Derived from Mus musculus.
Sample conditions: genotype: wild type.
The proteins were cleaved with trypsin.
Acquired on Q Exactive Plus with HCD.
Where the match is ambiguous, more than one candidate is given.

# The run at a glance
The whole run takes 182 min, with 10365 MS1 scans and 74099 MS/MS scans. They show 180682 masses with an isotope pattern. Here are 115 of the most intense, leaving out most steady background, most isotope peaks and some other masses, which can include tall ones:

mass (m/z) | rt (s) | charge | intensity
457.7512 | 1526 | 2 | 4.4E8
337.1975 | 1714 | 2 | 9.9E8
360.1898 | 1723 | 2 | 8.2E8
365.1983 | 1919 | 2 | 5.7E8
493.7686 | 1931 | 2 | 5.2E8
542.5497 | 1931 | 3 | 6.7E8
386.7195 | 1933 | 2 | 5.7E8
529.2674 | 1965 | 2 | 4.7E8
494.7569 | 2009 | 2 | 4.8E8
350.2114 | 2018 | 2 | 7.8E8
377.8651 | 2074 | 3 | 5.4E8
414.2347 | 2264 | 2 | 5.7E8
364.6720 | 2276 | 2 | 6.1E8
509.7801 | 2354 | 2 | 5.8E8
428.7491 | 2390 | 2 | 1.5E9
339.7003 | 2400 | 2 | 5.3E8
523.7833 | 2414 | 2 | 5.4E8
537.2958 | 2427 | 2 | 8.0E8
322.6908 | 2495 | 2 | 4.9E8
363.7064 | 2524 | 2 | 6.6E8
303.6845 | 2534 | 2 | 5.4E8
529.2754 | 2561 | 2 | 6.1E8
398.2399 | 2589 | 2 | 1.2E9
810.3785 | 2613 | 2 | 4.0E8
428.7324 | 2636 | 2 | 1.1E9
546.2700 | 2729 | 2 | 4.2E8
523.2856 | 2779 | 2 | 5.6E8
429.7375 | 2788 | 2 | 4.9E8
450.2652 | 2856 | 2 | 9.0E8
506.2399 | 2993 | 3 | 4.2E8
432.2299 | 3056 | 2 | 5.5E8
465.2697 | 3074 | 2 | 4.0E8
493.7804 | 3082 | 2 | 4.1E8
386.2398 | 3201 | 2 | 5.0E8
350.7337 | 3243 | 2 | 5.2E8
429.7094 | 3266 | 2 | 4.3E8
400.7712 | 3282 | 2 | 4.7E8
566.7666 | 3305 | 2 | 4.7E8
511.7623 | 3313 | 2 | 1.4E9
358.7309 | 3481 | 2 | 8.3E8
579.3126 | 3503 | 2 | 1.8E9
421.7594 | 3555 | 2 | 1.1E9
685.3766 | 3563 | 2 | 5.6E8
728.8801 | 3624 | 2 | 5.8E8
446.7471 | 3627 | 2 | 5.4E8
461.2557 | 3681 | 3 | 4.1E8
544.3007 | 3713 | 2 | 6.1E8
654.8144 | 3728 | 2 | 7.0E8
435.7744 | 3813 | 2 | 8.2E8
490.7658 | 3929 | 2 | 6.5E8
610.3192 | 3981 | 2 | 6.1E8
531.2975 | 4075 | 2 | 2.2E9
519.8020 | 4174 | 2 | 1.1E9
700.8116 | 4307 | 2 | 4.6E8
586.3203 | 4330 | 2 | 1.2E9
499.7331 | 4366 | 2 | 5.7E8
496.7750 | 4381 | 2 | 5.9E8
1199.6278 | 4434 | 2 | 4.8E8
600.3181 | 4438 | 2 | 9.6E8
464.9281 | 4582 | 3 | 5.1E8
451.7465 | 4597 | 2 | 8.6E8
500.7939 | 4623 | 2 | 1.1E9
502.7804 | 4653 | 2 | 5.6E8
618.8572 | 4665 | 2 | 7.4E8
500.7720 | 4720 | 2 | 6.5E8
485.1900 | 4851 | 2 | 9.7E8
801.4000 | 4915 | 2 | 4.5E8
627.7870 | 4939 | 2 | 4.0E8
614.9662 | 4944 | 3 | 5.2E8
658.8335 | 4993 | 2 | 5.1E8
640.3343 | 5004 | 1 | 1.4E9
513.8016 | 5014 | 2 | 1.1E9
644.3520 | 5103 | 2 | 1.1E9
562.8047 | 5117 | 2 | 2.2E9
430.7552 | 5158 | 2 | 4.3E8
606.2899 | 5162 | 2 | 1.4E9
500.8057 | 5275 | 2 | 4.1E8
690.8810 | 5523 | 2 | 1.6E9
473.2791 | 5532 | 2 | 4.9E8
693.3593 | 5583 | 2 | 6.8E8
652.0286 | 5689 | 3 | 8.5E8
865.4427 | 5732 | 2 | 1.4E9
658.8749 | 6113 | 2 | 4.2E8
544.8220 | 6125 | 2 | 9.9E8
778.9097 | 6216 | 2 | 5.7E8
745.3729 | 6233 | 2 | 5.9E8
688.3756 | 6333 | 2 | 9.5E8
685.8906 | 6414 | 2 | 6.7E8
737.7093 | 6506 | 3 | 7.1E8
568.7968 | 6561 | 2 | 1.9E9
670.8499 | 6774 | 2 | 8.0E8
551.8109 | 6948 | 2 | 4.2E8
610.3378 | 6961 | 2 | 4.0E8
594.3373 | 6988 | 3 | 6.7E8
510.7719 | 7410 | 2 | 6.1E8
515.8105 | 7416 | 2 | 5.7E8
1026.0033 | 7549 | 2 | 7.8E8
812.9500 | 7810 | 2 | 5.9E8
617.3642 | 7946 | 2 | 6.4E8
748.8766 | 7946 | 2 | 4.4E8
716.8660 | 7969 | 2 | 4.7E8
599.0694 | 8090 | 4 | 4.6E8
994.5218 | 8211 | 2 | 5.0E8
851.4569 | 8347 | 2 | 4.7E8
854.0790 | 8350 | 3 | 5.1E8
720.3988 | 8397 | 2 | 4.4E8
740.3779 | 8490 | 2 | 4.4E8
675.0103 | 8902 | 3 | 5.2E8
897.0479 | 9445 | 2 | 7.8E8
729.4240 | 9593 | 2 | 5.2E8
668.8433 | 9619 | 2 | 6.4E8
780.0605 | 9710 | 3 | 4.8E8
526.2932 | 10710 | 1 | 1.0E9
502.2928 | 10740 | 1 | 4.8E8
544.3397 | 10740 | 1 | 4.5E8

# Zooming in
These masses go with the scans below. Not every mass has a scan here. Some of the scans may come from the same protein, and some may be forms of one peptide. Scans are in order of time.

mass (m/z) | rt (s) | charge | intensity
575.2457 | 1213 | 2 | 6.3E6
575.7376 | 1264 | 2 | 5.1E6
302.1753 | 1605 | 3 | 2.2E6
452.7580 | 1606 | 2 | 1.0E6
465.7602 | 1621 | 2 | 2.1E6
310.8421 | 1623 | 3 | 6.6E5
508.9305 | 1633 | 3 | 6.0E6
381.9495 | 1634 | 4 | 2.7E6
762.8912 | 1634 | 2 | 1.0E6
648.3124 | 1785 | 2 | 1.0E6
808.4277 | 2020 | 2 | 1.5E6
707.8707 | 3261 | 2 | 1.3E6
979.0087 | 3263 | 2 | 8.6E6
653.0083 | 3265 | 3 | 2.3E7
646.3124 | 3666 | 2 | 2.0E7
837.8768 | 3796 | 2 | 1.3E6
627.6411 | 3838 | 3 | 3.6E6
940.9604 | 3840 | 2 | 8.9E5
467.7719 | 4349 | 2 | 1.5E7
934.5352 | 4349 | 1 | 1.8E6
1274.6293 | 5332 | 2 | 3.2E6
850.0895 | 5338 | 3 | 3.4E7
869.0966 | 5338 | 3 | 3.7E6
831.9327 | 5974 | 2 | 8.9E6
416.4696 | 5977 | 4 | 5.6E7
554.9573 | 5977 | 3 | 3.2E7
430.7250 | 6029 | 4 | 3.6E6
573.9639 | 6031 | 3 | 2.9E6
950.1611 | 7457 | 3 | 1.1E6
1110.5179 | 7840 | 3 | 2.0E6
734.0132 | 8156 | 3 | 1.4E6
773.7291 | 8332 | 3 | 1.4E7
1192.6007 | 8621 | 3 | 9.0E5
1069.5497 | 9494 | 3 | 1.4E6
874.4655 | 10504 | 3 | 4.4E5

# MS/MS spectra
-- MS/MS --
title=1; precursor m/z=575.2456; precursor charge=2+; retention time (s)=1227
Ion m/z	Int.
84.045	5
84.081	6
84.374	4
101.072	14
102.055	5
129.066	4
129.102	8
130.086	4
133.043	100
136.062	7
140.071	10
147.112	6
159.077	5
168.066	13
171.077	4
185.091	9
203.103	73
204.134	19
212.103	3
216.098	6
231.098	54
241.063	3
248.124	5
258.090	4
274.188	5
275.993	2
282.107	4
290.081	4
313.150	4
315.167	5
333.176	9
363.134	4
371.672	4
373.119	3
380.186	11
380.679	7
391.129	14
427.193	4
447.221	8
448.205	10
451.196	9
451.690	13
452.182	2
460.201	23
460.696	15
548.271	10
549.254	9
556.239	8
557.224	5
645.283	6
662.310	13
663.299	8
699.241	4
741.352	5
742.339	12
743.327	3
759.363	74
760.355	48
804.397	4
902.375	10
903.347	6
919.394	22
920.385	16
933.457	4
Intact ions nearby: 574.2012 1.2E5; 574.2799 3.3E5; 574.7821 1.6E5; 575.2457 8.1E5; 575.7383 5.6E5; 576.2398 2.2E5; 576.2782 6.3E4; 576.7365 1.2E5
Peptide call: TEC[+57.0215]PNTNEGK
Certainty: confident
Protein: MICOS complex subunit Mic60 (Immt, Q8CAQ8)
Matched peaks:
- 84.045: immonium E-H2O
- 84.081: immonium K-NH3
- 102.055: immonium E
- 129.102: y1-H2O
- 130.086: y1-NH3
- 133.043: immonium C(cam)
- 147.112: y1
- 203.103: a2
- 204.134: y2
- 212.103: internal-PN
- 216.098: internal-NT
- 231.098: b2
- 258.090: internal-C[+57.0215]P
- 290.081: internal-EC[+57.0215]
- 313.150: internal-PNT
- 315.167: y3-H2O
- 333.176: y3
- 363.134: a3
- 371.672: y7-NH3²⁺
- 373.119: b3-H2O
- 380.186: y7²⁺
- 391.129: b3
- 427.193: internal-PNTN
- 447.221: y4
- 451.196: y8-H2O²⁺
- 451.690: y8-NH3²⁺
- 460.201: y8²⁺
- 548.271: y5
- 556.239: internal-PNTNE
- 645.283: y6-NH3
- 662.310: y6
- 741.352: y7-H2O
- 742.339: y7-NH3
- 759.363: y7
- 902.375: y8-NH3
- 919.394: y8

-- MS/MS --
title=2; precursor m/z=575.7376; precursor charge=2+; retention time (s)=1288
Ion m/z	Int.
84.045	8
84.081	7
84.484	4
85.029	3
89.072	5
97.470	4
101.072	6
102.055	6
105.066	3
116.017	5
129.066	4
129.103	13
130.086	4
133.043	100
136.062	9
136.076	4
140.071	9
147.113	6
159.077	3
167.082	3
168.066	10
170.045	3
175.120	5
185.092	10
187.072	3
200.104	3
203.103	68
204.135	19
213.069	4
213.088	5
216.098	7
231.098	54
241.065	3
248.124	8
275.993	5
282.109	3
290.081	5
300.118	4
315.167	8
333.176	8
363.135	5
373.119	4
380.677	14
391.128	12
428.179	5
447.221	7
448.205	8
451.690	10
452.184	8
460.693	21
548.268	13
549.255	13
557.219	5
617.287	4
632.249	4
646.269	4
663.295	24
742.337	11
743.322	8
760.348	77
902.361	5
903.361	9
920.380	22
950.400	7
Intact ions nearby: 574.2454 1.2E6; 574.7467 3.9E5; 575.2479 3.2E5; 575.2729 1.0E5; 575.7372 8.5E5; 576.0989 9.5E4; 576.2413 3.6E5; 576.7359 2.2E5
Compared with scan 1, this peptide measures about 0.98 Da heavier. Recurring here: that scan's b2, b3, y1, y2 and y3. Shifted by that mass, divided by the ion's charge: scan 1's y4 to 448.205, y5 to 549.255, y6 to 663.295, y7 to 760.348, y7²⁺ to 380.677.
Peptide call: TEC[+57.0215]PNTN[+0.9840]EGK
Certainty: leaning
Close rivals: TEC[+57.0215]PN[+0.9840]TNEGK (doubtful)
These differ only in where the modification sits.
Protein: MICOS complex subunit Mic60 (Immt, Q8CAQ8)
Matched peaks under the best match:
- 84.045: immonium E-H2O
- 84.081: immonium K-NH3
- 102.055: immonium E
- 129.103: y1-H2O
- 130.086: y1-NH3
- 133.043: immonium C(cam)
- 147.113: y1
- 159.077: internal-EG-CO
- 187.072: internal-EG
- 203.103: a2
- 204.135: y2
- 213.088: b2-H2O
- 216.098: internal-NT
- 231.098: b2
- 290.081: internal-EC[+57.0215]
- 315.167: y3-H2O
- 333.176: y3
- 363.135: a3
- 373.119: b3-H2O
- 380.677: y7²⁺
- 391.128: b3
- 428.179: internal-PNTN[+0.9840]
- 448.205: y4
- 451.690: y8-H2O²⁺
- 452.184: y8-NH3²⁺
- 460.693: y8²⁺
- 549.255: y5
- 557.219: internal-PNTN[+0.9840]E
- 646.269: y6-NH3
- 663.295: y6
- 742.337: y7-H2O
- 743.322: y7-NH3
- 760.348: y7
- 902.361: y8-H2O
- 920.380: y8

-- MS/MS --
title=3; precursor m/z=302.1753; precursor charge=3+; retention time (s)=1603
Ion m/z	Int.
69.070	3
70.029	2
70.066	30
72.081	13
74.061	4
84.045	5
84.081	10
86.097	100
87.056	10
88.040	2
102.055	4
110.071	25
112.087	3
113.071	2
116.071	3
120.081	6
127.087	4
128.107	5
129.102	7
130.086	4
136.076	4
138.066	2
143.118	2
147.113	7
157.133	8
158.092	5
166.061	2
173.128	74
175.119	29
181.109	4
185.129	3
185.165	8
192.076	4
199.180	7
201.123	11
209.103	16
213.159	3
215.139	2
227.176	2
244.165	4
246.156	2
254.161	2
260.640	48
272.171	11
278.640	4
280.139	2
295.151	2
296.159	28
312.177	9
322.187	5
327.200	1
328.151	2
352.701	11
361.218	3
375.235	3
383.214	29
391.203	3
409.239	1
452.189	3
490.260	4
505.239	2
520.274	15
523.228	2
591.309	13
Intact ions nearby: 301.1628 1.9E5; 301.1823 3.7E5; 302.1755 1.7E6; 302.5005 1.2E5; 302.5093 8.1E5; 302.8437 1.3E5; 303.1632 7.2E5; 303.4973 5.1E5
Peptide call: SLIAHAHR
Certainty: confident
Protein: MICOS complex subunit Mic60 (Immt, Q8CAQ8)
Matched peaks:
- 86.097: immonium L/I
- 110.071: immonium H
- 112.087: immonium R-NH3
- 157.133: internal-IA-CO
- 158.092: y1-NH3
- 173.128: a2
- 175.119: y1
- 181.109: internal-AH-CO
- 185.129: internal-IA
- 199.180: internal-LI-CO
- 201.123: b2
- 209.103: internal-AH
- 227.176: internal-LI
- 260.640: y4²⁺
- 280.139: internal-AHA
- 295.151: y2-NH3
- 296.159: y5²⁺
- 312.177: y2
- 322.187: internal-IAH
- 352.701: y6²⁺
- 383.214: y3
- 409.239: y7²⁺
- 520.274: y4
- 591.309: y5

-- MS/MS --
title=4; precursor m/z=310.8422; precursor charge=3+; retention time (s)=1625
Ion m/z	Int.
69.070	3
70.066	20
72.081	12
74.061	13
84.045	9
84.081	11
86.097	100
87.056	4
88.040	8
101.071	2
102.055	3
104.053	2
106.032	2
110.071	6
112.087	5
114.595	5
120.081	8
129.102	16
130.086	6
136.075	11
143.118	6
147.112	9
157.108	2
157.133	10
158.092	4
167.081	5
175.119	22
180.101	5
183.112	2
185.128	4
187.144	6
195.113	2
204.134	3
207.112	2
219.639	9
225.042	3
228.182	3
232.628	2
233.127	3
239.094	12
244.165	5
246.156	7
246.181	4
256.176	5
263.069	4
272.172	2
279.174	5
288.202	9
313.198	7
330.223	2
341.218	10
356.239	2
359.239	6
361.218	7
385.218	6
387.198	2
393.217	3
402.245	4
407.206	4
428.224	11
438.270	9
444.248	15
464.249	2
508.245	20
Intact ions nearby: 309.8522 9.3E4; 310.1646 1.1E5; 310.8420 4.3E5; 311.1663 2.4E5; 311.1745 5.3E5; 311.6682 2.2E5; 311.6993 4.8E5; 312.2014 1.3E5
Peptide call: RVGDTNLR
Certainty: confident
Protein: MAGUK p55 subfamily member 3 (Mpp3, O88910)
Matched peaks:
- 72.081: immonium V
- 74.061: immonium T
- 86.097: immonium L/I
- 87.056: immonium N
- 88.040: immonium D
- 112.087: immonium R-NH3
- 120.081: b2-NH3²⁺
- 157.108: y1-H2O
- 158.092: y1-NH3
- 175.119: y1
- 228.182: a2
- 256.176: b2
- 288.202: y2
- 313.198: b3
- 385.218: y3-NH3
- 402.245: y3
- 428.224: b4

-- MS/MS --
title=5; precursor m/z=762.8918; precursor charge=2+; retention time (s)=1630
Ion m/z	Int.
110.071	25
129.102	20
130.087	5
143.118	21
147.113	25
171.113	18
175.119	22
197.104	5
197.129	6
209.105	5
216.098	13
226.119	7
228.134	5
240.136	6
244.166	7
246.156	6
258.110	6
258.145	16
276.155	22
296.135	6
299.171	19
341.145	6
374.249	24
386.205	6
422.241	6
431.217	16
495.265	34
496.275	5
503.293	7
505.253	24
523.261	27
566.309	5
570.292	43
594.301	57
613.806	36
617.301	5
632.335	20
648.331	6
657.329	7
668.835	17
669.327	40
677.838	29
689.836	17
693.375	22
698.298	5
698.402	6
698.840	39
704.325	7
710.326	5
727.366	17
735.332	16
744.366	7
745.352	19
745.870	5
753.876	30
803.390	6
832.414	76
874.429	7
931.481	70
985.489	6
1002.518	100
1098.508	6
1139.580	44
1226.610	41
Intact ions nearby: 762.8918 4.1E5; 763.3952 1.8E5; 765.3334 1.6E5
Peptide call: AVQSHAVAEEEARK
Certainty: confident
Protein: MICOS complex subunit Mic60 (Immt, Q8CAQ8)
Matched peaks:
- 110.071: immonium H
- 129.102: y1-H2O
- 130.087: y1-NH3
- 143.118: a2
- 147.113: y1
- 171.113: b2
- 209.105: internal-HA
- 216.098: internal-QS
- 228.134: internal-VQ
- 296.135: internal-SHA
- 299.171: b3
- 374.249: y3
- 386.205: b4
- 495.265: a5
- 503.293: y4
- 505.253: b5-H2O
- 523.261: b5
- 570.292: y10²⁺
- 594.301: b6
- 613.806: y11²⁺
- 632.335: y5
- 668.835: y12-H2O²⁺
- 669.327: y12-NH3²⁺
- 677.838: y12²⁺
- 689.836: b13²⁺
- 727.366: y13²⁺
- 753.876: p-H2O²⁺
- 832.414: y7
- 931.481: y8
- 985.489: y9-NH3
- 1002.518: y9
- 1139.580: y10
- 1226.610: y11

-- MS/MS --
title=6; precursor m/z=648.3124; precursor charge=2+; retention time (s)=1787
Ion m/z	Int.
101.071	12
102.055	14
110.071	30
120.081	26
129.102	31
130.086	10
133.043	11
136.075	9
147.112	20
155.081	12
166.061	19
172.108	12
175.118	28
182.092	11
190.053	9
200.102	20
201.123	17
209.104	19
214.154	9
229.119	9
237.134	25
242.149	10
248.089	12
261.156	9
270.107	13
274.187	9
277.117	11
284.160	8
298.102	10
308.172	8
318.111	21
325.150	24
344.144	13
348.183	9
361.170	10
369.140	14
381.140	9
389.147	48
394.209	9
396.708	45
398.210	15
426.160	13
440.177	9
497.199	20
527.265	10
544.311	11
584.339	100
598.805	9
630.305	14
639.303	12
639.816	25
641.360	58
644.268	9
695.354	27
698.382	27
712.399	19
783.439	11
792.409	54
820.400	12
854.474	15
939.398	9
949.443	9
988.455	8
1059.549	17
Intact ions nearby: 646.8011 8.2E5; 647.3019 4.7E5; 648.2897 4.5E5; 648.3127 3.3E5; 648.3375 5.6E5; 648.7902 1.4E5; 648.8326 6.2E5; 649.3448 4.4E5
Peptide call: QAFEADVHHNK
Certainty: confident
Protein: MAGUK p55 subfamily member 3 (Mpp3, O88910)
Matched peaks:
- 101.071: a1
- 102.055: immonium E
- 110.071: immonium H
- 120.081: immonium F
- 129.102: y1-H2O
- 130.086: y1-NH3
- 147.112: y1
- 172.108: a2
- 182.092: b2-H2O
- 200.102: b2
- 261.156: y2
- 398.210: y3
- 639.303: p-H2O²⁺
- 644.268: b6-H2O
- 820.400: y7
- 949.443: y8

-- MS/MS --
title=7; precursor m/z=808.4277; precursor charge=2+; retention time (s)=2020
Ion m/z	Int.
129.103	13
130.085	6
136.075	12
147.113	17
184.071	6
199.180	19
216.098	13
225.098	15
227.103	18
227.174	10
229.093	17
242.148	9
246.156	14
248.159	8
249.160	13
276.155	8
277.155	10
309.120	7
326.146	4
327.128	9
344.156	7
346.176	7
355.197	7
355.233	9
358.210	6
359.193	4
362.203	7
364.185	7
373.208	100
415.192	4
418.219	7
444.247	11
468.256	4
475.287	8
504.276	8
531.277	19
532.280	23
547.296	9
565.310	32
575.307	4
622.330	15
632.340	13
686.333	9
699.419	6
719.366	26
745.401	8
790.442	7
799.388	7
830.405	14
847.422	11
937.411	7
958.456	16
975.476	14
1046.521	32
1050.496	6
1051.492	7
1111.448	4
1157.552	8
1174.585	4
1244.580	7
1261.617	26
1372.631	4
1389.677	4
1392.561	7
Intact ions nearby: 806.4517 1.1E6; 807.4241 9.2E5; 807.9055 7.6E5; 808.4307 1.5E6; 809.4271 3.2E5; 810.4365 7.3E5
Peptide call: LLQSQAQQSGAQQTK
Certainty: confident
Protein: Septin-11 (Septin11, Q8C1B7)
Matched peaks:
- 129.103: y1-H2O
- 130.085: y1-NH3
- 147.113: y1
- 199.180: a2
- 216.098: internal-SGA
- 227.174: b2
- 248.159: y2
- 326.146: internal-QSQ-H2O
- 344.156: internal-QSQ
- 355.233: b3
- 358.210: y3-H2O
- 359.193: y3-NH3
- 415.192: internal-QSQA
- 504.276: y4
- 575.307: y5
- 632.340: y6
- 686.333: y13-H2O²⁺
- 719.366: y7
- 830.405: y8-NH3
- 847.422: y8
- 958.456: y9-NH3
- 975.476: y9
- 1046.521: y10
- 1157.552: y11-NH3
- 1174.585: y11
- 1244.580: y12-NH3
- 1261.617: y12
- 1372.631: y13-NH3
- 1389.677: y13

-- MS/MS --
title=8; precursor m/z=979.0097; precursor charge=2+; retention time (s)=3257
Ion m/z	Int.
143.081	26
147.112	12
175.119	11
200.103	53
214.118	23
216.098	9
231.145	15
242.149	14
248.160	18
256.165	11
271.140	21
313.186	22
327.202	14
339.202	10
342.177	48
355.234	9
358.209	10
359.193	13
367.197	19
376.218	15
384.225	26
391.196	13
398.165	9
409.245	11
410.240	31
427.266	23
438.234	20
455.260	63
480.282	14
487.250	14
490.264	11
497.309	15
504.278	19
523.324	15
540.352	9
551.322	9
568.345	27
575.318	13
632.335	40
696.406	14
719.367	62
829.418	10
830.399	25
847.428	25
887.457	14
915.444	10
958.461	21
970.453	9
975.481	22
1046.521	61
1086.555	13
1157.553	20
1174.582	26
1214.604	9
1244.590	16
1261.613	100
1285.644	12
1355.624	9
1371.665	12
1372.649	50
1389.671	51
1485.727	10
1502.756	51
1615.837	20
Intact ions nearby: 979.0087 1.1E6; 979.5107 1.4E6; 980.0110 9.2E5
Compared with scan 7, the neutral mass is about 341.16 Da heavier. Recurring here: scan 7's y6, y7, y8, y9, y10, y11, y12 and y13. Moved by the same mass: scan 7's b2 to 568.345 (b6 here), b3 to 696.406 (b7 here).
Peptide call: AAAQLLQSQAQQSGAQQTK
Certainty: confident
Protein: Septin-11 (Septin11, Q8C1B7)
Matched peaks:
- 143.081: b2
- 147.112: y1
- 200.103: internal-AQ
- 214.118: b3
- 216.098: internal-QS
- 242.149: internal-QL
- 248.160: y2
- 271.140: internal-AAQ
- 313.186: internal-AQL
- 342.177: b4
- 355.234: internal-QLL
- 358.209: y3-H2O
- 359.193: y3-NH3
- 376.218: y3
- 384.225: internal-AAQL
- 427.266: a5
- 438.234: b5-NH3
- 455.260: b5
- 487.250: y4-NH3
- 504.278: y4
- 540.352: a6
- 551.322: b6-NH3
- 568.345: b6
- 575.318: y5
- 632.335: y6
- 696.406: b7
- 719.367: y7
- 829.418: y8-H2O
- 830.399: y8-NH3
- 847.428: y8
- 958.461: y9-NH3
- 975.481: y9
- 1046.521: y10
- 1157.553: y11-NH3
- 1174.582: y11
- 1244.590: y12-NH3
- 1261.613: y12
- 1371.665: y13-H2O
- 1372.649: y13-NH3
- 1389.671: y13
- 1485.727: y14-NH3
- 1502.756: y14
- 1615.837: y15

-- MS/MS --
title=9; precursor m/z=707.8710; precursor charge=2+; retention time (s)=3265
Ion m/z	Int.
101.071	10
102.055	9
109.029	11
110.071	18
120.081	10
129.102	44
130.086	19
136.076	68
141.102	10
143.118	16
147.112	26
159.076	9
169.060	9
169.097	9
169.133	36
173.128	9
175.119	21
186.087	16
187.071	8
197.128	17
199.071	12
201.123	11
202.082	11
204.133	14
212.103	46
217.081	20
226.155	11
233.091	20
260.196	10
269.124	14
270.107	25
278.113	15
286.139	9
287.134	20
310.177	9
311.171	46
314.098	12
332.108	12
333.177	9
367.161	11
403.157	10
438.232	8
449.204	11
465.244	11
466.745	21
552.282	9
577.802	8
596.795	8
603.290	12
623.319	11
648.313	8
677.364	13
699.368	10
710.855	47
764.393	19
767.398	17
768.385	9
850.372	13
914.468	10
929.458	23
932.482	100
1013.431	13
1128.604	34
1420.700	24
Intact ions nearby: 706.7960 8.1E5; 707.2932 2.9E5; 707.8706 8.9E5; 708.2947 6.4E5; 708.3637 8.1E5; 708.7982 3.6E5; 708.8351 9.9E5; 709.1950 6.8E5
Peptide call: QGTPVPASGPAAAYK
Certainty: confident
Protein: Voltage-dependent R-type calcium channel subunit alpha-1E (Cacna1e, Q61290)
Matched peaks:
- 101.071: a1
- 129.102: y1-H2O
- 130.086: y1-NH3
- 136.076: immonium Y
- 147.112: y1
- 169.060: b2-NH3
- 186.087: b2
- 269.124: b3-H2O
- 270.107: b3-NH3
- 287.134: b3
- 310.177: y2
- 311.171: internal-PAAA
- 367.161: b4-NH3
- 465.244: b5-H2O
- 466.745: y10²⁺
- 677.364: y7
- 764.393: y8
- 914.468: y10-H2O
- 932.482: y10
- 1128.604: y12

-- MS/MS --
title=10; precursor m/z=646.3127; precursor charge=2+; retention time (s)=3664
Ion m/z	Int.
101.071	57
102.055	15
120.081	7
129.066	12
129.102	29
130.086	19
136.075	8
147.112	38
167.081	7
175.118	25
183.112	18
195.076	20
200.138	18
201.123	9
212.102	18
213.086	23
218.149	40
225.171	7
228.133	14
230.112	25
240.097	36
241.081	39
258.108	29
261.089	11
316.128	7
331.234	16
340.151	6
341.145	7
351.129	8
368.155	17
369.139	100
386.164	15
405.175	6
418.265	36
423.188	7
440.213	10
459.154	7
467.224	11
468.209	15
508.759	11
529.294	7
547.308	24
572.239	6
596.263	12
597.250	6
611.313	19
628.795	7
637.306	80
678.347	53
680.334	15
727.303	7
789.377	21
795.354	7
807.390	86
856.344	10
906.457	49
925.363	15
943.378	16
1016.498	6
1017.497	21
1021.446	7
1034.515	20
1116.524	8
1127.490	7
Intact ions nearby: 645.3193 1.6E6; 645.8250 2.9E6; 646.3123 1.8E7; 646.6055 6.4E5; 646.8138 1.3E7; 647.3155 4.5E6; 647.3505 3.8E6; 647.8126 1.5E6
Peptide call: QEQVEMESLAK
Certainty: confident
Protein: MICOS complex subunit Mic60 (Immt, Q8CAQ8)
Matched peaks:
- 101.071: a1
- 102.055: immonium E
- 129.102: y1-H2O
- 130.086: y1-NH3
- 147.112: y1
- 200.138: y2-H2O
- 201.123: y2-NH3
- 218.149: y2
- 228.133: internal-QV
- 230.112: a2
- 240.097: b2-H2O
- 241.081: b2-NH3
- 258.108: b2
- 261.089: internal-EM
- 331.234: y3
- 368.155: b3-H2O
- 369.139: b3-NH3
- 386.164: b3
- 418.265: y4
- 467.224: b4-H2O
- 468.209: b4-NH3
- 508.759: y9-H2O²⁺
- 529.294: y5-H2O
- 547.308: y5
- 596.263: b5-H2O
- 597.250: b5-NH3
- 637.306: p-H2O²⁺
- 678.347: y6
- 727.303: b6-H2O
- 789.377: y7-H2O
- 807.390: y7
- 856.344: b7-H2O
- 906.457: y8
- 943.378: b8-H2O
- 1016.498: y9-H2O
- 1017.497: y9-NH3
- 1034.515: y9
- 1127.490: b10-H2O

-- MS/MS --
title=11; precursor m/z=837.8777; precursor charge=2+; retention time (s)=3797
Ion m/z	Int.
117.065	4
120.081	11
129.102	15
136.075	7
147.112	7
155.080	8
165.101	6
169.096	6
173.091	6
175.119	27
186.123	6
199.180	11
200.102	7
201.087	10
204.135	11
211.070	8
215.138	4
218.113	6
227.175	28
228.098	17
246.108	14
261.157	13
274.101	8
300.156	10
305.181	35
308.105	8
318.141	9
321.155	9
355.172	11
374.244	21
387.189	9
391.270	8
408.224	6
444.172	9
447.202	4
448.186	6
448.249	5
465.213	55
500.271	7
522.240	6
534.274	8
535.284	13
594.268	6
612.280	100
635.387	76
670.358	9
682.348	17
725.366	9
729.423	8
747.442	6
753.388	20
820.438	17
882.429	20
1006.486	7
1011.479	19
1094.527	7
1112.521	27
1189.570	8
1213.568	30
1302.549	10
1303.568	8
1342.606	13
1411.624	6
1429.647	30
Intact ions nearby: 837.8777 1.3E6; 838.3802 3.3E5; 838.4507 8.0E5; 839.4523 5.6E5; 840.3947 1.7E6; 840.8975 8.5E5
Peptide call: [+57.0215]-STSETTEEAFSSSVR
Certainty: leaning
Protein: MICOS complex subunit Mic60 (Immt, Q8CAQ8), if the peptide is right
Matched peaks:
- 117.065: a1
- 120.081: immonium F
- 175.119: y1
- 218.113: a2
- 228.098: b2-H2O
- 246.108: b2
- 444.172: b4-H2O
- 448.249: y4
- 535.284: y5
- 682.348: y6
- 753.388: y7
- 882.429: y8
- 1011.479: y9
- 1112.521: y10
- 1213.568: y11
- 1342.606: y12
- 1411.624: y13-H2O
- 1429.647: y13

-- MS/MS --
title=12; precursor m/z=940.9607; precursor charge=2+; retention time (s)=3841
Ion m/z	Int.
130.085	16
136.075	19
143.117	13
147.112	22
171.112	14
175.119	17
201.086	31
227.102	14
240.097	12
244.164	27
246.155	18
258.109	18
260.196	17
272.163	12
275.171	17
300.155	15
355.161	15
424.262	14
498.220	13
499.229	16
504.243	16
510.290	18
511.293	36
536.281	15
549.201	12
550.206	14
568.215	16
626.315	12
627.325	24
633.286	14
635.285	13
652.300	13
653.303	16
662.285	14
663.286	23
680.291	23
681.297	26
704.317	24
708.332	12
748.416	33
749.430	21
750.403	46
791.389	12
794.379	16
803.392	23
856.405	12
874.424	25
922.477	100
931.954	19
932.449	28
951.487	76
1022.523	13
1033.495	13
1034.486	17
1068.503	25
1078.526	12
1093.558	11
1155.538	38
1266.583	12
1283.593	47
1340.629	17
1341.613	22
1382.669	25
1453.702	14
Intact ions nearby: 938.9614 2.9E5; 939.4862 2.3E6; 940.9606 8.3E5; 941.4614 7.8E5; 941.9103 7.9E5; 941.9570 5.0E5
Peptide call: GIEQAVQSH[+57.0215]AVAEEEAR
Certainty: fairly confident
Protein: MICOS complex subunit Mic60 (Immt, Q8CAQ8)
Matched peaks:
- 143.117: a2
- 171.112: b2
- 175.119: y1
- 246.155: y2
- 272.163: a3
- 300.155: b3
- 504.243: y4
- 633.286: y5
- 704.317: y6
- 791.389: y14²⁺
- 803.392: y7
- 856.405: y8-H2O
- 874.424: y8
- 931.954: p-H2O²⁺
- 932.449: p-NH3²⁺
- 1068.503: y9
- 1078.526: b10
- 1155.538: y10
- 1266.583: y11-NH3
- 1283.593: y11
- 1382.669: y12
- 1453.702: y13

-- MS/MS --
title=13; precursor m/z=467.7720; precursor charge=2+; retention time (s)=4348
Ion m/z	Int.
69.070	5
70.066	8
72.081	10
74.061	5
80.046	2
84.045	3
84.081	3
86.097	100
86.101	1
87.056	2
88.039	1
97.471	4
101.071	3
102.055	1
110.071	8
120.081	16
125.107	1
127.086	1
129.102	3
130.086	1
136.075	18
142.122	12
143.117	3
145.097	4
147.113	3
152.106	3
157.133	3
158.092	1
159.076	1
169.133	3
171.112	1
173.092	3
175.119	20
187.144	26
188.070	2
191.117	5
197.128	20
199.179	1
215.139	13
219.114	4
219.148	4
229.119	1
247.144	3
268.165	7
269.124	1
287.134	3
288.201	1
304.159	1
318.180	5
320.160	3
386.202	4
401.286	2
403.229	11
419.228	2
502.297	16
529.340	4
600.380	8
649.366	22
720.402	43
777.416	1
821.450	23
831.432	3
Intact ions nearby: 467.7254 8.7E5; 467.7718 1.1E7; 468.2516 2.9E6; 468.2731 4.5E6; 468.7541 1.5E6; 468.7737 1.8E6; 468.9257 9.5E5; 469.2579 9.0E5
Peptide call: ITAFVVER
Certainty: confident
Protein: Very long-chain specific acyl-CoA dehydrogenase, mitochondrial (Acadvl, P50544)
Matched peaks:
- 72.081: immonium V
- 74.061: immonium T
- 84.045: immonium E-H2O
- 86.097: immonium L/I
- 102.055: immonium E
- 120.081: immonium F
- 145.097: internal-TA-CO
- 158.092: y1-NH3
- 173.092: internal-TA
- 175.119: y1
- 187.144: a2
- 191.117: internal-AF-CO
- 197.128: b2-H2O
- 215.139: b2
- 219.114: internal-AF
- 219.148: internal-FV-CO
- 229.119: internal-VE
- 247.144: internal-FV
- 268.165: b3-H2O
- 287.134: y2-NH3
- 304.159: y2
- 318.180: internal-AFV
- 320.160: internal-TAF
- 386.202: y3-NH3
- 403.229: y3
- 419.228: internal-TAFV
- 502.297: y4
- 649.366: y5
- 720.402: y6
- 821.450: y7

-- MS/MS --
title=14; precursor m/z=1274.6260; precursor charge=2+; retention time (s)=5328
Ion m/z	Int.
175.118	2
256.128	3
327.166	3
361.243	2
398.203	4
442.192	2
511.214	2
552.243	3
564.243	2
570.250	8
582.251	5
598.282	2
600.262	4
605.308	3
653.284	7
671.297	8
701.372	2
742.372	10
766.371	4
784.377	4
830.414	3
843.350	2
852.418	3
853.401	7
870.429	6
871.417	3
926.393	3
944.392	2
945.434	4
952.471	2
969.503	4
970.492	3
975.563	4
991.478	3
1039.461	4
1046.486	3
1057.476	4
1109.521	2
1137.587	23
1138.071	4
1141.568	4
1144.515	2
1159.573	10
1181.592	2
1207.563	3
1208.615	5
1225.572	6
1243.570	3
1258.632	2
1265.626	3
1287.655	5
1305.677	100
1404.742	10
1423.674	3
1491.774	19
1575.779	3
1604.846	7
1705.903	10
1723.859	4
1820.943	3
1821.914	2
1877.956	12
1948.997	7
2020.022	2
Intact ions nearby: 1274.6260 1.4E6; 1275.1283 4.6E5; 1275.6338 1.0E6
Peptide call: GDTPASAAGDTLSVPAPAVQHEDTIK
Certainty: confident
Protein: a variant or close relative of MICOS complex subunit Mic60 (Immt, Q8CAQ8)
Matched peaks:
- 256.128: internal-PAS
- 327.166: internal-PASA
- 361.243: y3
- 398.203: internal-PASAA
- 442.192: b5
- 511.214: b6-H2O
- 582.251: b7-H2O
- 600.262: b7
- 605.308: y5
- 653.284: b8-H2O
- 671.297: b8
- 742.372: y6
- 843.350: b10
- 852.418: y7-H2O
- 853.401: y7-NH3
- 870.429: y7
- 926.393: b11-H2O
- 944.392: b11
- 952.471: y8-NH3
- 969.503: y8
- 1039.461: b12-H2O
- 1057.476: b12
- 1137.587: y10
- 1138.071: y23²⁺
- 1144.515: b13
- 1208.615: y11
- 1225.572: b14-H2O
- 1243.570: b14
- 1265.626: p-H2O²⁺
- 1287.655: y12-H2O
- 1305.677: y12
- 1404.742: y13
- 1491.774: y14
- 1604.846: y15
- 1705.903: y16
- 1820.943: y17
- 1877.956: y18
- 1948.997: y19
- 2020.022: y20

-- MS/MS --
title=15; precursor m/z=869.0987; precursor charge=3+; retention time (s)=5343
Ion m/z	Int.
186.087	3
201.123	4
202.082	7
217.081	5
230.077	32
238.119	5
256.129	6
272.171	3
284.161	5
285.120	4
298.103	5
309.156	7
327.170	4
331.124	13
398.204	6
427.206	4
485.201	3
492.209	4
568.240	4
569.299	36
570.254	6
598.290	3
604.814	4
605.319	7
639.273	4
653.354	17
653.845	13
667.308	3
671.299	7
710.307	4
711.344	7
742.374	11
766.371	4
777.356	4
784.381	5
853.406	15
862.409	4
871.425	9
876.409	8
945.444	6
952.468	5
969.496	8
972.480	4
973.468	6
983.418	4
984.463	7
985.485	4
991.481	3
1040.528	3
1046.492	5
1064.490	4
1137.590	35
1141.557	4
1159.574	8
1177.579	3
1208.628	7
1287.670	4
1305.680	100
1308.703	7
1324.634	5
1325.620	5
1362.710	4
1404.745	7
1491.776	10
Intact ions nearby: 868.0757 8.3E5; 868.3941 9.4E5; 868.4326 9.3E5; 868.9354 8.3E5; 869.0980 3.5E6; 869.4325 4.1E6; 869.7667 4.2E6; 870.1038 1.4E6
Peptide call: [+57.0215]-GDTPASAAGDTLSVPAPAVQHEDTIK
Certainty: tentative
Protein: a variant or close relative of MICOS complex subunit Mic60 (Immt, Q8CAQ8), if the peptide is right
Matched peaks:
- 201.123: internal-LS
- 202.082: a2
- 217.081: internal-DT
- 230.077: b2
- 238.119: internal-PAS-H2O
- 256.129: internal-PAS
- 284.161: internal-SVP
- 331.124: b3
- 398.204: internal-PASAA
- 427.206: y7-NH3²⁺
- 568.240: b6-H2O
- 569.299: y10²⁺
- 604.814: y11²⁺
- 605.319: y5
- 639.273: b7-H2O
- 710.307: b8-H2O
- 742.374: y6
- 853.406: y7-NH3
- 952.468: y8-NH3
- 969.496: y8
- 1040.528: y9
- 1137.590: y10
- 1208.628: y11
- 1287.670: y12-H2O
- 1305.680: y12
- 1404.745: y13
- 1491.776: y14

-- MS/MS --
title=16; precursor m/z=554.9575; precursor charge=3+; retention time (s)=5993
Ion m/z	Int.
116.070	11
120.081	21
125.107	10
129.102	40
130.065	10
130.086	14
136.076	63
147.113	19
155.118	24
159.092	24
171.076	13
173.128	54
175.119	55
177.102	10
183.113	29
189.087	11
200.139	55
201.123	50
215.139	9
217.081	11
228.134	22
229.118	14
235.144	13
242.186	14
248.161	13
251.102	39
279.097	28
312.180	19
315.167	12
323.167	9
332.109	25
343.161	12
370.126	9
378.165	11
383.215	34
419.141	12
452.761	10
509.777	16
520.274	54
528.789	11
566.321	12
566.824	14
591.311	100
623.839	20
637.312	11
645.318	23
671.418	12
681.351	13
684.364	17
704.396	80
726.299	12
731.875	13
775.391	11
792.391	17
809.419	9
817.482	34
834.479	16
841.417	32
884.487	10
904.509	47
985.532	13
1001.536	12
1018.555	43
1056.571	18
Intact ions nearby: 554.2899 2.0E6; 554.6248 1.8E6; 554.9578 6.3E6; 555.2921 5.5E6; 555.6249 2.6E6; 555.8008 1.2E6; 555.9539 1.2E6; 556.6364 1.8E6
Compared with scan 3, this peptide measures about 758.35 Da heavier. Shared peaks include that scan's y1, y2, y3, y4 and y5. Moved by the same mass, divided by the ion's charge: scan 3's y6²⁺ to 731.875 (y13²⁺ here).
Peptide call: LSTDDLNSLIAHAHR
Certainty: confident
Protein: MICOS complex subunit Mic60 (Immt, Q8CAQ8)
Matched peaks:
- 171.076: internal-ST-H2O
- 173.128: a2
- 175.119: y1
- 183.113: b2-H2O
- 189.087: internal-ST
- 201.123: b2
- 217.081: internal-TD
- 229.118: internal-DL
- 312.180: y2
- 315.167: internal-LNS
- 332.109: internal-TDD
- 383.215: y3
- 419.141: internal-STDD
- 452.761: y8²⁺
- 509.777: y9²⁺
- 520.274: y4
- 566.321: y10²⁺
- 566.824: y10²⁺ 13C
- 591.311: y5
- 623.839: y11²⁺
- 681.351: y12²⁺
- 704.396: y6
- 731.875: y13²⁺
- 775.391: y14²⁺
- 817.482: y7
- 904.509: y8
- 1001.536: y9-NH3
- 1018.555: y9
Looks chimeric with: NLDYVATSIHEAVTK/3 at m/z 554.29, with y1 147.113, b2 228.134, y2 248.161, b3 343.161, y6 684.364, y8 884.487, y9 985.532, y10 1056.571

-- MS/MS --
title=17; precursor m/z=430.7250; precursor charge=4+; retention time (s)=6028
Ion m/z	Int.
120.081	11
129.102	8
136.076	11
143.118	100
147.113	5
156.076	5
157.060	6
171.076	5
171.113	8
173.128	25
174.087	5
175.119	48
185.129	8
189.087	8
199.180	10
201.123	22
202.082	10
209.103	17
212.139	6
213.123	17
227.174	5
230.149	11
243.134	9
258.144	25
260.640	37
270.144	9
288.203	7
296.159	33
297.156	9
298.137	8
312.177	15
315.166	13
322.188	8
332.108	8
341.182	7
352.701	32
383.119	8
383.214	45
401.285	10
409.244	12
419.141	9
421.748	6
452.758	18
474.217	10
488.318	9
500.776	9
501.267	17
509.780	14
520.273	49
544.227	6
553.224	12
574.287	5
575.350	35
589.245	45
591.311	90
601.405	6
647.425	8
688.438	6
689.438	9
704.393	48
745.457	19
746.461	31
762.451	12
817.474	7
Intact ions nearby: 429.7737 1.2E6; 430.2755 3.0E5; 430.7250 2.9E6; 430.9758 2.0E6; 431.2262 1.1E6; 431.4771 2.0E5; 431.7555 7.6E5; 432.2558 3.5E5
Compared with scan 16, the neutral mass is about 57.02 Da heavier. Shared peaks include scan 16's y2, y3, y4, y5, y6, y7, y8²⁺ and y9²⁺. Moved by the same mass: that scan's b2 to 258.144.
Peptide call: [+57.0215]-LSTDDLNSLIAHAHR
Certainty: fairly confident
Protein: MICOS complex subunit Mic60 (Immt, Q8CAQ8)
Matched peaks:
- 143.118: a1
- 171.076: internal-ST-H2O
- 171.113: b1
- 173.128: internal-SL-CO
- 174.087: internal-NS-CO
- 175.119: y1
- 185.129: internal-IA
- 189.087: internal-ST
- 199.180: internal-LI-CO
- 201.123: internal-SL
- 202.082: internal-NS
- 209.103: internal-AH
- 227.174: internal-LI
- 230.149: a2
- 258.144: b2
- 260.640: y4²⁺
- 296.159: y5²⁺
- 297.156: internal-LNS-H2O
- 312.177: y2
- 315.166: internal-LNS
- 322.188: internal-IAH
- 332.108: internal-TDD
- 341.182: b3-H2O
- 352.701: y6²⁺
- 383.214: y3
- 409.244: y7²⁺
- 419.141: internal-STDD
- 452.758: y8²⁺
- 474.217: b4
- 500.776: y9-H2O²⁺
- 501.267: y9-NH3²⁺
- 509.780: y9²⁺
- 520.273: y4
- 574.287: y5-NH3
- 589.245: b5
- 591.311: y5
- 704.393: y6
- 817.474: y7

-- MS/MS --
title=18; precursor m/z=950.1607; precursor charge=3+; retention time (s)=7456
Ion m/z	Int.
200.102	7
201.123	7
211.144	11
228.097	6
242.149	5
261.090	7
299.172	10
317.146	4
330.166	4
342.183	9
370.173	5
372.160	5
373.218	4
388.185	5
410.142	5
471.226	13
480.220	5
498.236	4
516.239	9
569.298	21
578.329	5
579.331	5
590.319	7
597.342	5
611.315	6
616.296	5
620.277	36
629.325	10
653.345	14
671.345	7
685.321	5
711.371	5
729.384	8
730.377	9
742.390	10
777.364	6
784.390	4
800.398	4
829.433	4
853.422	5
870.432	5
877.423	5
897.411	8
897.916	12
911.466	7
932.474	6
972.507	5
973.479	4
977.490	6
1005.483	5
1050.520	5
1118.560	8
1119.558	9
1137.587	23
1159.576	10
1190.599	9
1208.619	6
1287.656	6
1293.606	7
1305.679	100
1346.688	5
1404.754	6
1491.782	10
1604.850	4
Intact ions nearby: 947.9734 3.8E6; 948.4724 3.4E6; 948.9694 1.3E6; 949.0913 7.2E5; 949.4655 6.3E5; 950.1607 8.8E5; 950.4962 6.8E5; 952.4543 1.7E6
Peptide call: STGAAQIISAAGDTLSVPAPAVQHEDTIK
Certainty: fairly confident
Protein: MICOS complex subunit Mic60 (Immt, Q8CAQ8)
Matched peaks:
- 200.102: internal-AQ
- 201.123: internal-IS
- 228.097: b3-H2O
- 242.149: internal-QI
- 299.172: internal-AVQ
- 317.146: b4
- 330.166: internal-DTL
- 370.173: b5-H2O
- 388.185: b5
- 498.236: b6-H2O
- 516.239: b6
- 569.298: y10²⁺
- 611.315: b7-H2O
- 629.325: b7
- 653.345: y12²⁺
- 829.433: b9
- 870.432: y7
- 1137.587: y10
- 1190.599: y11-H2O
- 1208.619: y11
- 1287.656: y12-H2O
- 1305.679: y12
- 1404.754: y13
- 1491.782: y14
- 1604.850: y15

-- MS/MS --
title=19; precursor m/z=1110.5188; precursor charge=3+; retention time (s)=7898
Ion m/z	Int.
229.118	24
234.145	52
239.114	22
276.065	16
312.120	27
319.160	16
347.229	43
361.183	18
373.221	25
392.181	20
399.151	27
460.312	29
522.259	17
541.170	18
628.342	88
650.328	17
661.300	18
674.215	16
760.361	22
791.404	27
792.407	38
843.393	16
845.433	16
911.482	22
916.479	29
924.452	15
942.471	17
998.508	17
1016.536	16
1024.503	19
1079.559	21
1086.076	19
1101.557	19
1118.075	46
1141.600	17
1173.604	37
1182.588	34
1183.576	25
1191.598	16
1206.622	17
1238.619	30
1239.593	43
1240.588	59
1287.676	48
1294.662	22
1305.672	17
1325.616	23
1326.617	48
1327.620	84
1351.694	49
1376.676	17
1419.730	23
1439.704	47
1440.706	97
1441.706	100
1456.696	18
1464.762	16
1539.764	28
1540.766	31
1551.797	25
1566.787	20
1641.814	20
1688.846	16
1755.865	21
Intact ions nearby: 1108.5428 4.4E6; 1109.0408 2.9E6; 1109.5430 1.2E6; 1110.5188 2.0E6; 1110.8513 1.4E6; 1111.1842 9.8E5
Peptide call: unidentified

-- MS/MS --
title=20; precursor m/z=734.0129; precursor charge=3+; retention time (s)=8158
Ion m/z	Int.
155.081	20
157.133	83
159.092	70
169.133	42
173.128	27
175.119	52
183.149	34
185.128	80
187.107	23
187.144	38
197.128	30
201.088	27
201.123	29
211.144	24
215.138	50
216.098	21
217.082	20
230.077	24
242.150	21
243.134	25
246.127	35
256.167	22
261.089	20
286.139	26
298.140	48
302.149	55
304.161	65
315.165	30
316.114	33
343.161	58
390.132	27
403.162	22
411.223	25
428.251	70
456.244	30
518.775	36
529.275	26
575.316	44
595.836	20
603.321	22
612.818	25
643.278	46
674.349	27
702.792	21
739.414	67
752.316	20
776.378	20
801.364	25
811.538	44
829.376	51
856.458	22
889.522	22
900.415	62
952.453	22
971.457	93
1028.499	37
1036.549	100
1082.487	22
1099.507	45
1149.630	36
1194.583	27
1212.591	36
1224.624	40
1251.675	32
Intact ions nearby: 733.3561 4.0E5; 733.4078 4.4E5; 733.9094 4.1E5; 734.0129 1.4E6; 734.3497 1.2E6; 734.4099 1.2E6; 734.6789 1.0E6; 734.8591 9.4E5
Peptide call: ALAEDVMEELQAASVHSDER
Certainty: confident
Protein: MAGUK p55 subfamily member 3 (Mpp3, O88910)
Matched peaks:
- 157.133: a2
- 175.119: y1
- 185.128: b2
- 256.167: b3
- 304.161: y2
- 316.114: internal-AED
- 390.132: internal-MEE
- 643.278: y5
- 801.364: y14²⁺
- 829.376: y7
- 900.415: y8
- 971.457: y9
- 1082.487: y10-NH3
- 1099.507: y10
- 1194.583: y11-H2O
- 1212.591: y11

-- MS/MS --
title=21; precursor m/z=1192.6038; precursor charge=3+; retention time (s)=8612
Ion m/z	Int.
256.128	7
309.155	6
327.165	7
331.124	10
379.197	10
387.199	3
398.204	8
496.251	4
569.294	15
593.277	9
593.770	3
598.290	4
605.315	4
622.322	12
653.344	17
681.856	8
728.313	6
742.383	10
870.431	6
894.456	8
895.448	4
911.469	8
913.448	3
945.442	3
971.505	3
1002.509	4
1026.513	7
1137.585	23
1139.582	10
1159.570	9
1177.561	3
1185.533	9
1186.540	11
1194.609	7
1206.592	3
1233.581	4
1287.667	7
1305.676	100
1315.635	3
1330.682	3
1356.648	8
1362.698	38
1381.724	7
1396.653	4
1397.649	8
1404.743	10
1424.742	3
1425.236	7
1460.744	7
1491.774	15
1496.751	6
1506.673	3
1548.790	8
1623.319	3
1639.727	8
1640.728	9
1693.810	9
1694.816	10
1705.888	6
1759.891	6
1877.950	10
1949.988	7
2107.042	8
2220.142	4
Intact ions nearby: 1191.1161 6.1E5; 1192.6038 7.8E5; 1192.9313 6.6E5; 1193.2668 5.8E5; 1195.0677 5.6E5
Peptide call: [+57.0215]-GDTPASAASTGAAQIISAAGDTLSVPAPAVQHEDTIK
Certainty: doubtful
Protein: MICOS complex subunit Mic60 (Immt, Q8CAQ8), if the peptide is right
Matched peaks:
- 256.128: internal-PAS
- 327.165: internal-PASA
- 331.124: b3
- 398.204: internal-PASAA
- 569.294: y10²⁺
- 605.315: y5
- 653.344: y12²⁺
- 728.313: b8
- 742.383: y6
- 870.431: y7
- 1137.585: y10
- 1287.667: y12-H2O
- 1305.676: y12
- 1330.682: y27²⁺
- 1356.648: b15
- 1404.743: y13
- 1424.742: y29²⁺
- 1425.236: y29²⁺ 13C
- 1491.774: y14
- 1623.319: y34²⁺
- 1705.888: y16
- 1877.950: y18
- 2107.042: y21
- 2220.142: y22

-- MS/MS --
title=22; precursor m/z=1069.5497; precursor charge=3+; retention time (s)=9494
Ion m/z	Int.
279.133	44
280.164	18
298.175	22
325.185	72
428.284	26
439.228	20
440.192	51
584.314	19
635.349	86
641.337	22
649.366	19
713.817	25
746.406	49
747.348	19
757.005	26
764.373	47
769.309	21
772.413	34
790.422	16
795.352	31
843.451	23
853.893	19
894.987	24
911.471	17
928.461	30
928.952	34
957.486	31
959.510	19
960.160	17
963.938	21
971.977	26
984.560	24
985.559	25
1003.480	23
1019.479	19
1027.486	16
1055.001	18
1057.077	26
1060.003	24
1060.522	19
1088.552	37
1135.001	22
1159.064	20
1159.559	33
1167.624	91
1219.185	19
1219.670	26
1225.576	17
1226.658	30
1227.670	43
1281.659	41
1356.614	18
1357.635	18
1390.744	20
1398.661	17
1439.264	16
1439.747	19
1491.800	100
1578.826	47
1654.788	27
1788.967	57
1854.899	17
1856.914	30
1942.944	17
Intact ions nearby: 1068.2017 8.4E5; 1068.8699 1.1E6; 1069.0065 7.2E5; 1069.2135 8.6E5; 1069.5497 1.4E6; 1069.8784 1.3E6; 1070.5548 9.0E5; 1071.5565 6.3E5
Peptide call: EEAPPMNPLN[+0.9840]PLNPLSPLNPLNAHPSLYR
Certainty: leaning
Close rivals: EEAPPMN[+0.9840]PLNPLNPLSPLNPLNAHPSLYR (doubtful)
These differ only in where the modification sits.
Protein: Voltage-dependent R-type calcium channel subunit alpha-1E (Cacna1e, Q61290), if the peptide is right
Matched peaks under the best match:
- 280.164: internal-PLS-H2O
- 298.175: internal-PLS
- 325.185: internal-NPL
- 439.228: internal-NPLN
- 440.192: internal-PPMN
- 584.314: y10²⁺
- 635.349: y5
- 641.337: y11²⁺
- 649.366: internal-PLNPLN
- 746.406: y13²⁺
- 769.309: b7
- 772.413: y6
- 843.451: y7
- 894.987: y16²⁺
- 957.486: y8
- 1057.077: y19²⁺
- 1167.624: y10
- 1219.670: y22²⁺
- 1281.659: y11
- 1390.744: y25²⁺
- 1439.264: y26²⁺
- 1491.800: y13
- 1578.826: y14
- 1788.967: y16

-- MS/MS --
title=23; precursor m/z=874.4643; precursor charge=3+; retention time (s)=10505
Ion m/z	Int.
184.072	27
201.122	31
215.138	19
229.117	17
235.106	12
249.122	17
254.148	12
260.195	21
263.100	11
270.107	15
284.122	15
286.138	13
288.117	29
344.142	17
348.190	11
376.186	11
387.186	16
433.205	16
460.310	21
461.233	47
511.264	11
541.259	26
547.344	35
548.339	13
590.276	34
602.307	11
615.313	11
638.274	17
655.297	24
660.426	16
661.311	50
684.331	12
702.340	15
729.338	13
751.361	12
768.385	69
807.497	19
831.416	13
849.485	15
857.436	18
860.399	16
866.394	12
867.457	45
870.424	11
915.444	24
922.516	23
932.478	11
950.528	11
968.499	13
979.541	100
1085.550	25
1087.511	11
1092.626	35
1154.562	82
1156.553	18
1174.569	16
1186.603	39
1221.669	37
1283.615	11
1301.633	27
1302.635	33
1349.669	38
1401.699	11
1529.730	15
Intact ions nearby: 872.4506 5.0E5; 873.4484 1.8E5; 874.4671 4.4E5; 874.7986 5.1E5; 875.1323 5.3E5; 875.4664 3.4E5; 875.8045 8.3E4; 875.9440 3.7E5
Peptide call: PGESGINIVTADFVELGDFISTVIK
Certainty: confident
Protein: PI-PLC X domain-containing protein 3 (Plcxd3, Q8BLJ3)
Matched peaks:
- 201.122: internal-VT
- 229.117: internal-VE
- 235.106: internal-DF-CO
- 260.195: y2
- 263.100: internal-DF
- 270.107: internal-TAD-H2O
- 284.122: b3
- 286.138: internal-LGD
- 288.117: internal-TAD
- 348.190: internal-FIS
- 376.186: internal-FVE
- 387.186: internal-ESGI
- 433.205: internal-ADFV
- 460.310: y4
- 541.259: b6
- 547.344: y5
- 638.274: b7-NH3
- 655.297: b7
- 660.426: y6
- 751.361: b8-NH3
- 768.385: b8
- 807.497: y7
- 867.457: b9
- 922.516: y8
- 968.499: b10
- 979.541: y9
- 1092.626: y10
- 1154.562: b12
- 1221.669: y11
- 1283.615: b13-H2O
- 1301.633: b13
- 1302.635: b13 13C
- 1529.730: b15

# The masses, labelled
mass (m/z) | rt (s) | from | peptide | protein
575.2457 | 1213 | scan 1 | TEC[+57.0215]PNTNEGK | Immt
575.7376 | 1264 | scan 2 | TEC[+57.0215]PNTN[+0.9840]EGK (site uncertain) | Immt
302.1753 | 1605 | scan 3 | SLIAHAHR | Immt
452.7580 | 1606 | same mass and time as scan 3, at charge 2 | SLIAHAHR | Immt
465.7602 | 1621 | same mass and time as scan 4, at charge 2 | RVGDTNLR | Mpp3
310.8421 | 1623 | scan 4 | RVGDTNLR | Mpp3
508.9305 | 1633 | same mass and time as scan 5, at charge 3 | AVQSHAVAEEEARK | Immt
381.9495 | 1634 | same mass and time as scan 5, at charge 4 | AVQSHAVAEEEARK | Immt
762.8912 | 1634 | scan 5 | AVQSHAVAEEEARK | Immt
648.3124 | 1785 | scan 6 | QAFEADVHHNK | Mpp3
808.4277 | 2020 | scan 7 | LLQSQAQQSGAQQTK | Septin11
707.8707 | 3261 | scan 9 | QGTPVPASGPAAAYK | Cacna1e
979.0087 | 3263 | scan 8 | AAAQLLQSQAQQSGAQQTK | Septin11
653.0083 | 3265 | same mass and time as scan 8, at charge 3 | AAAQLLQSQAQQSGAQQTK | Septin11
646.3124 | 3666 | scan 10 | QEQVEMESLAK | Immt
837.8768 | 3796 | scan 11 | [+57.0215]-STSETTEEAFSSSVR (uncertain) | Immt, if the peptide is right
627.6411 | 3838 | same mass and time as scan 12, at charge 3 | GIEQAVQSH[+57.0215]AVAEEEAR | Immt
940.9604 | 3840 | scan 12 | GIEQAVQSH[+57.0215]AVAEEEAR | Immt
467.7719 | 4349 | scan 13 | ITAFVVER | Acadvl
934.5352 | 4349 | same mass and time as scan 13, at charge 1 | ITAFVVER | Acadvl
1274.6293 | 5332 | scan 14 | GDTPASAAGDTLSVPAPAVQHEDTIK | a variant or close relative of Immt
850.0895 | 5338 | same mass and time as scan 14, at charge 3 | GDTPASAAGDTLSVPAPAVQHEDTIK | a variant or close relative of Immt
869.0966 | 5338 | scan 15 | [+57.0215]-GDTPASAAGDTLSVPAPAVQHEDTIK (only a guess) | a variant or close relative of Immt, if the peptide is right
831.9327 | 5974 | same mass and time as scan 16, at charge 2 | LSTDDLNSLIAHAHR | Immt
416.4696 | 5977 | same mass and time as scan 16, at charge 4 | LSTDDLNSLIAHAHR | Immt
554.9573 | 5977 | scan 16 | LSTDDLNSLIAHAHR | Immt
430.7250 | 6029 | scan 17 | [+57.0215]-LSTDDLNSLIAHAHR | Immt
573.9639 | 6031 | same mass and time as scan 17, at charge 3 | [+57.0215]-LSTDDLNSLIAHAHR | Immt
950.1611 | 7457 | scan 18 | STGAAQIISAAGDTLSVPAPAVQHEDTIK | Immt
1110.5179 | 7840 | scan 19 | no label | -
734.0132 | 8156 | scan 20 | ALAEDVMEELQAASVHSDER | Mpp3
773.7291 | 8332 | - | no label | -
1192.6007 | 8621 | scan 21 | [+57.0215]-GDTPASAASTGAAQIISAAGDTLSVPAPAVQHEDTIK (only a guess) | Immt, if the peptide is right
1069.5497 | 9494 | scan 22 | EEAPPMNPLN[+0.9840]PLNPLSPLNPLNAHPSLYR (uncertain) | Cacna1e, if the peptide is right
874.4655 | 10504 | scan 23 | PGESGINIVTADFVELGDFISTVIK | Plcxd3

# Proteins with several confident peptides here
- Scans 1, 2, 3, 5, 10, 12, 14, 16, 17 and 18: 8 peptides of MICOS complex subunit Mic60 (Immt, Q8CAQ8) or of its close relatives. Scans 11, 15 and 21 may belong here too.
- Scans 4, 6 and 20: 3 peptides of MAGUK p55 subfamily member 3 (Mpp3, O88910). These scans cover residues 70-89, 275-282 and 440-450 of its 568 residues.
- Scans 7 and 8: 2 peptides of Septin-11 (Septin11, Q8C1B7). These scans cover residues 400-418 of its 431 residues.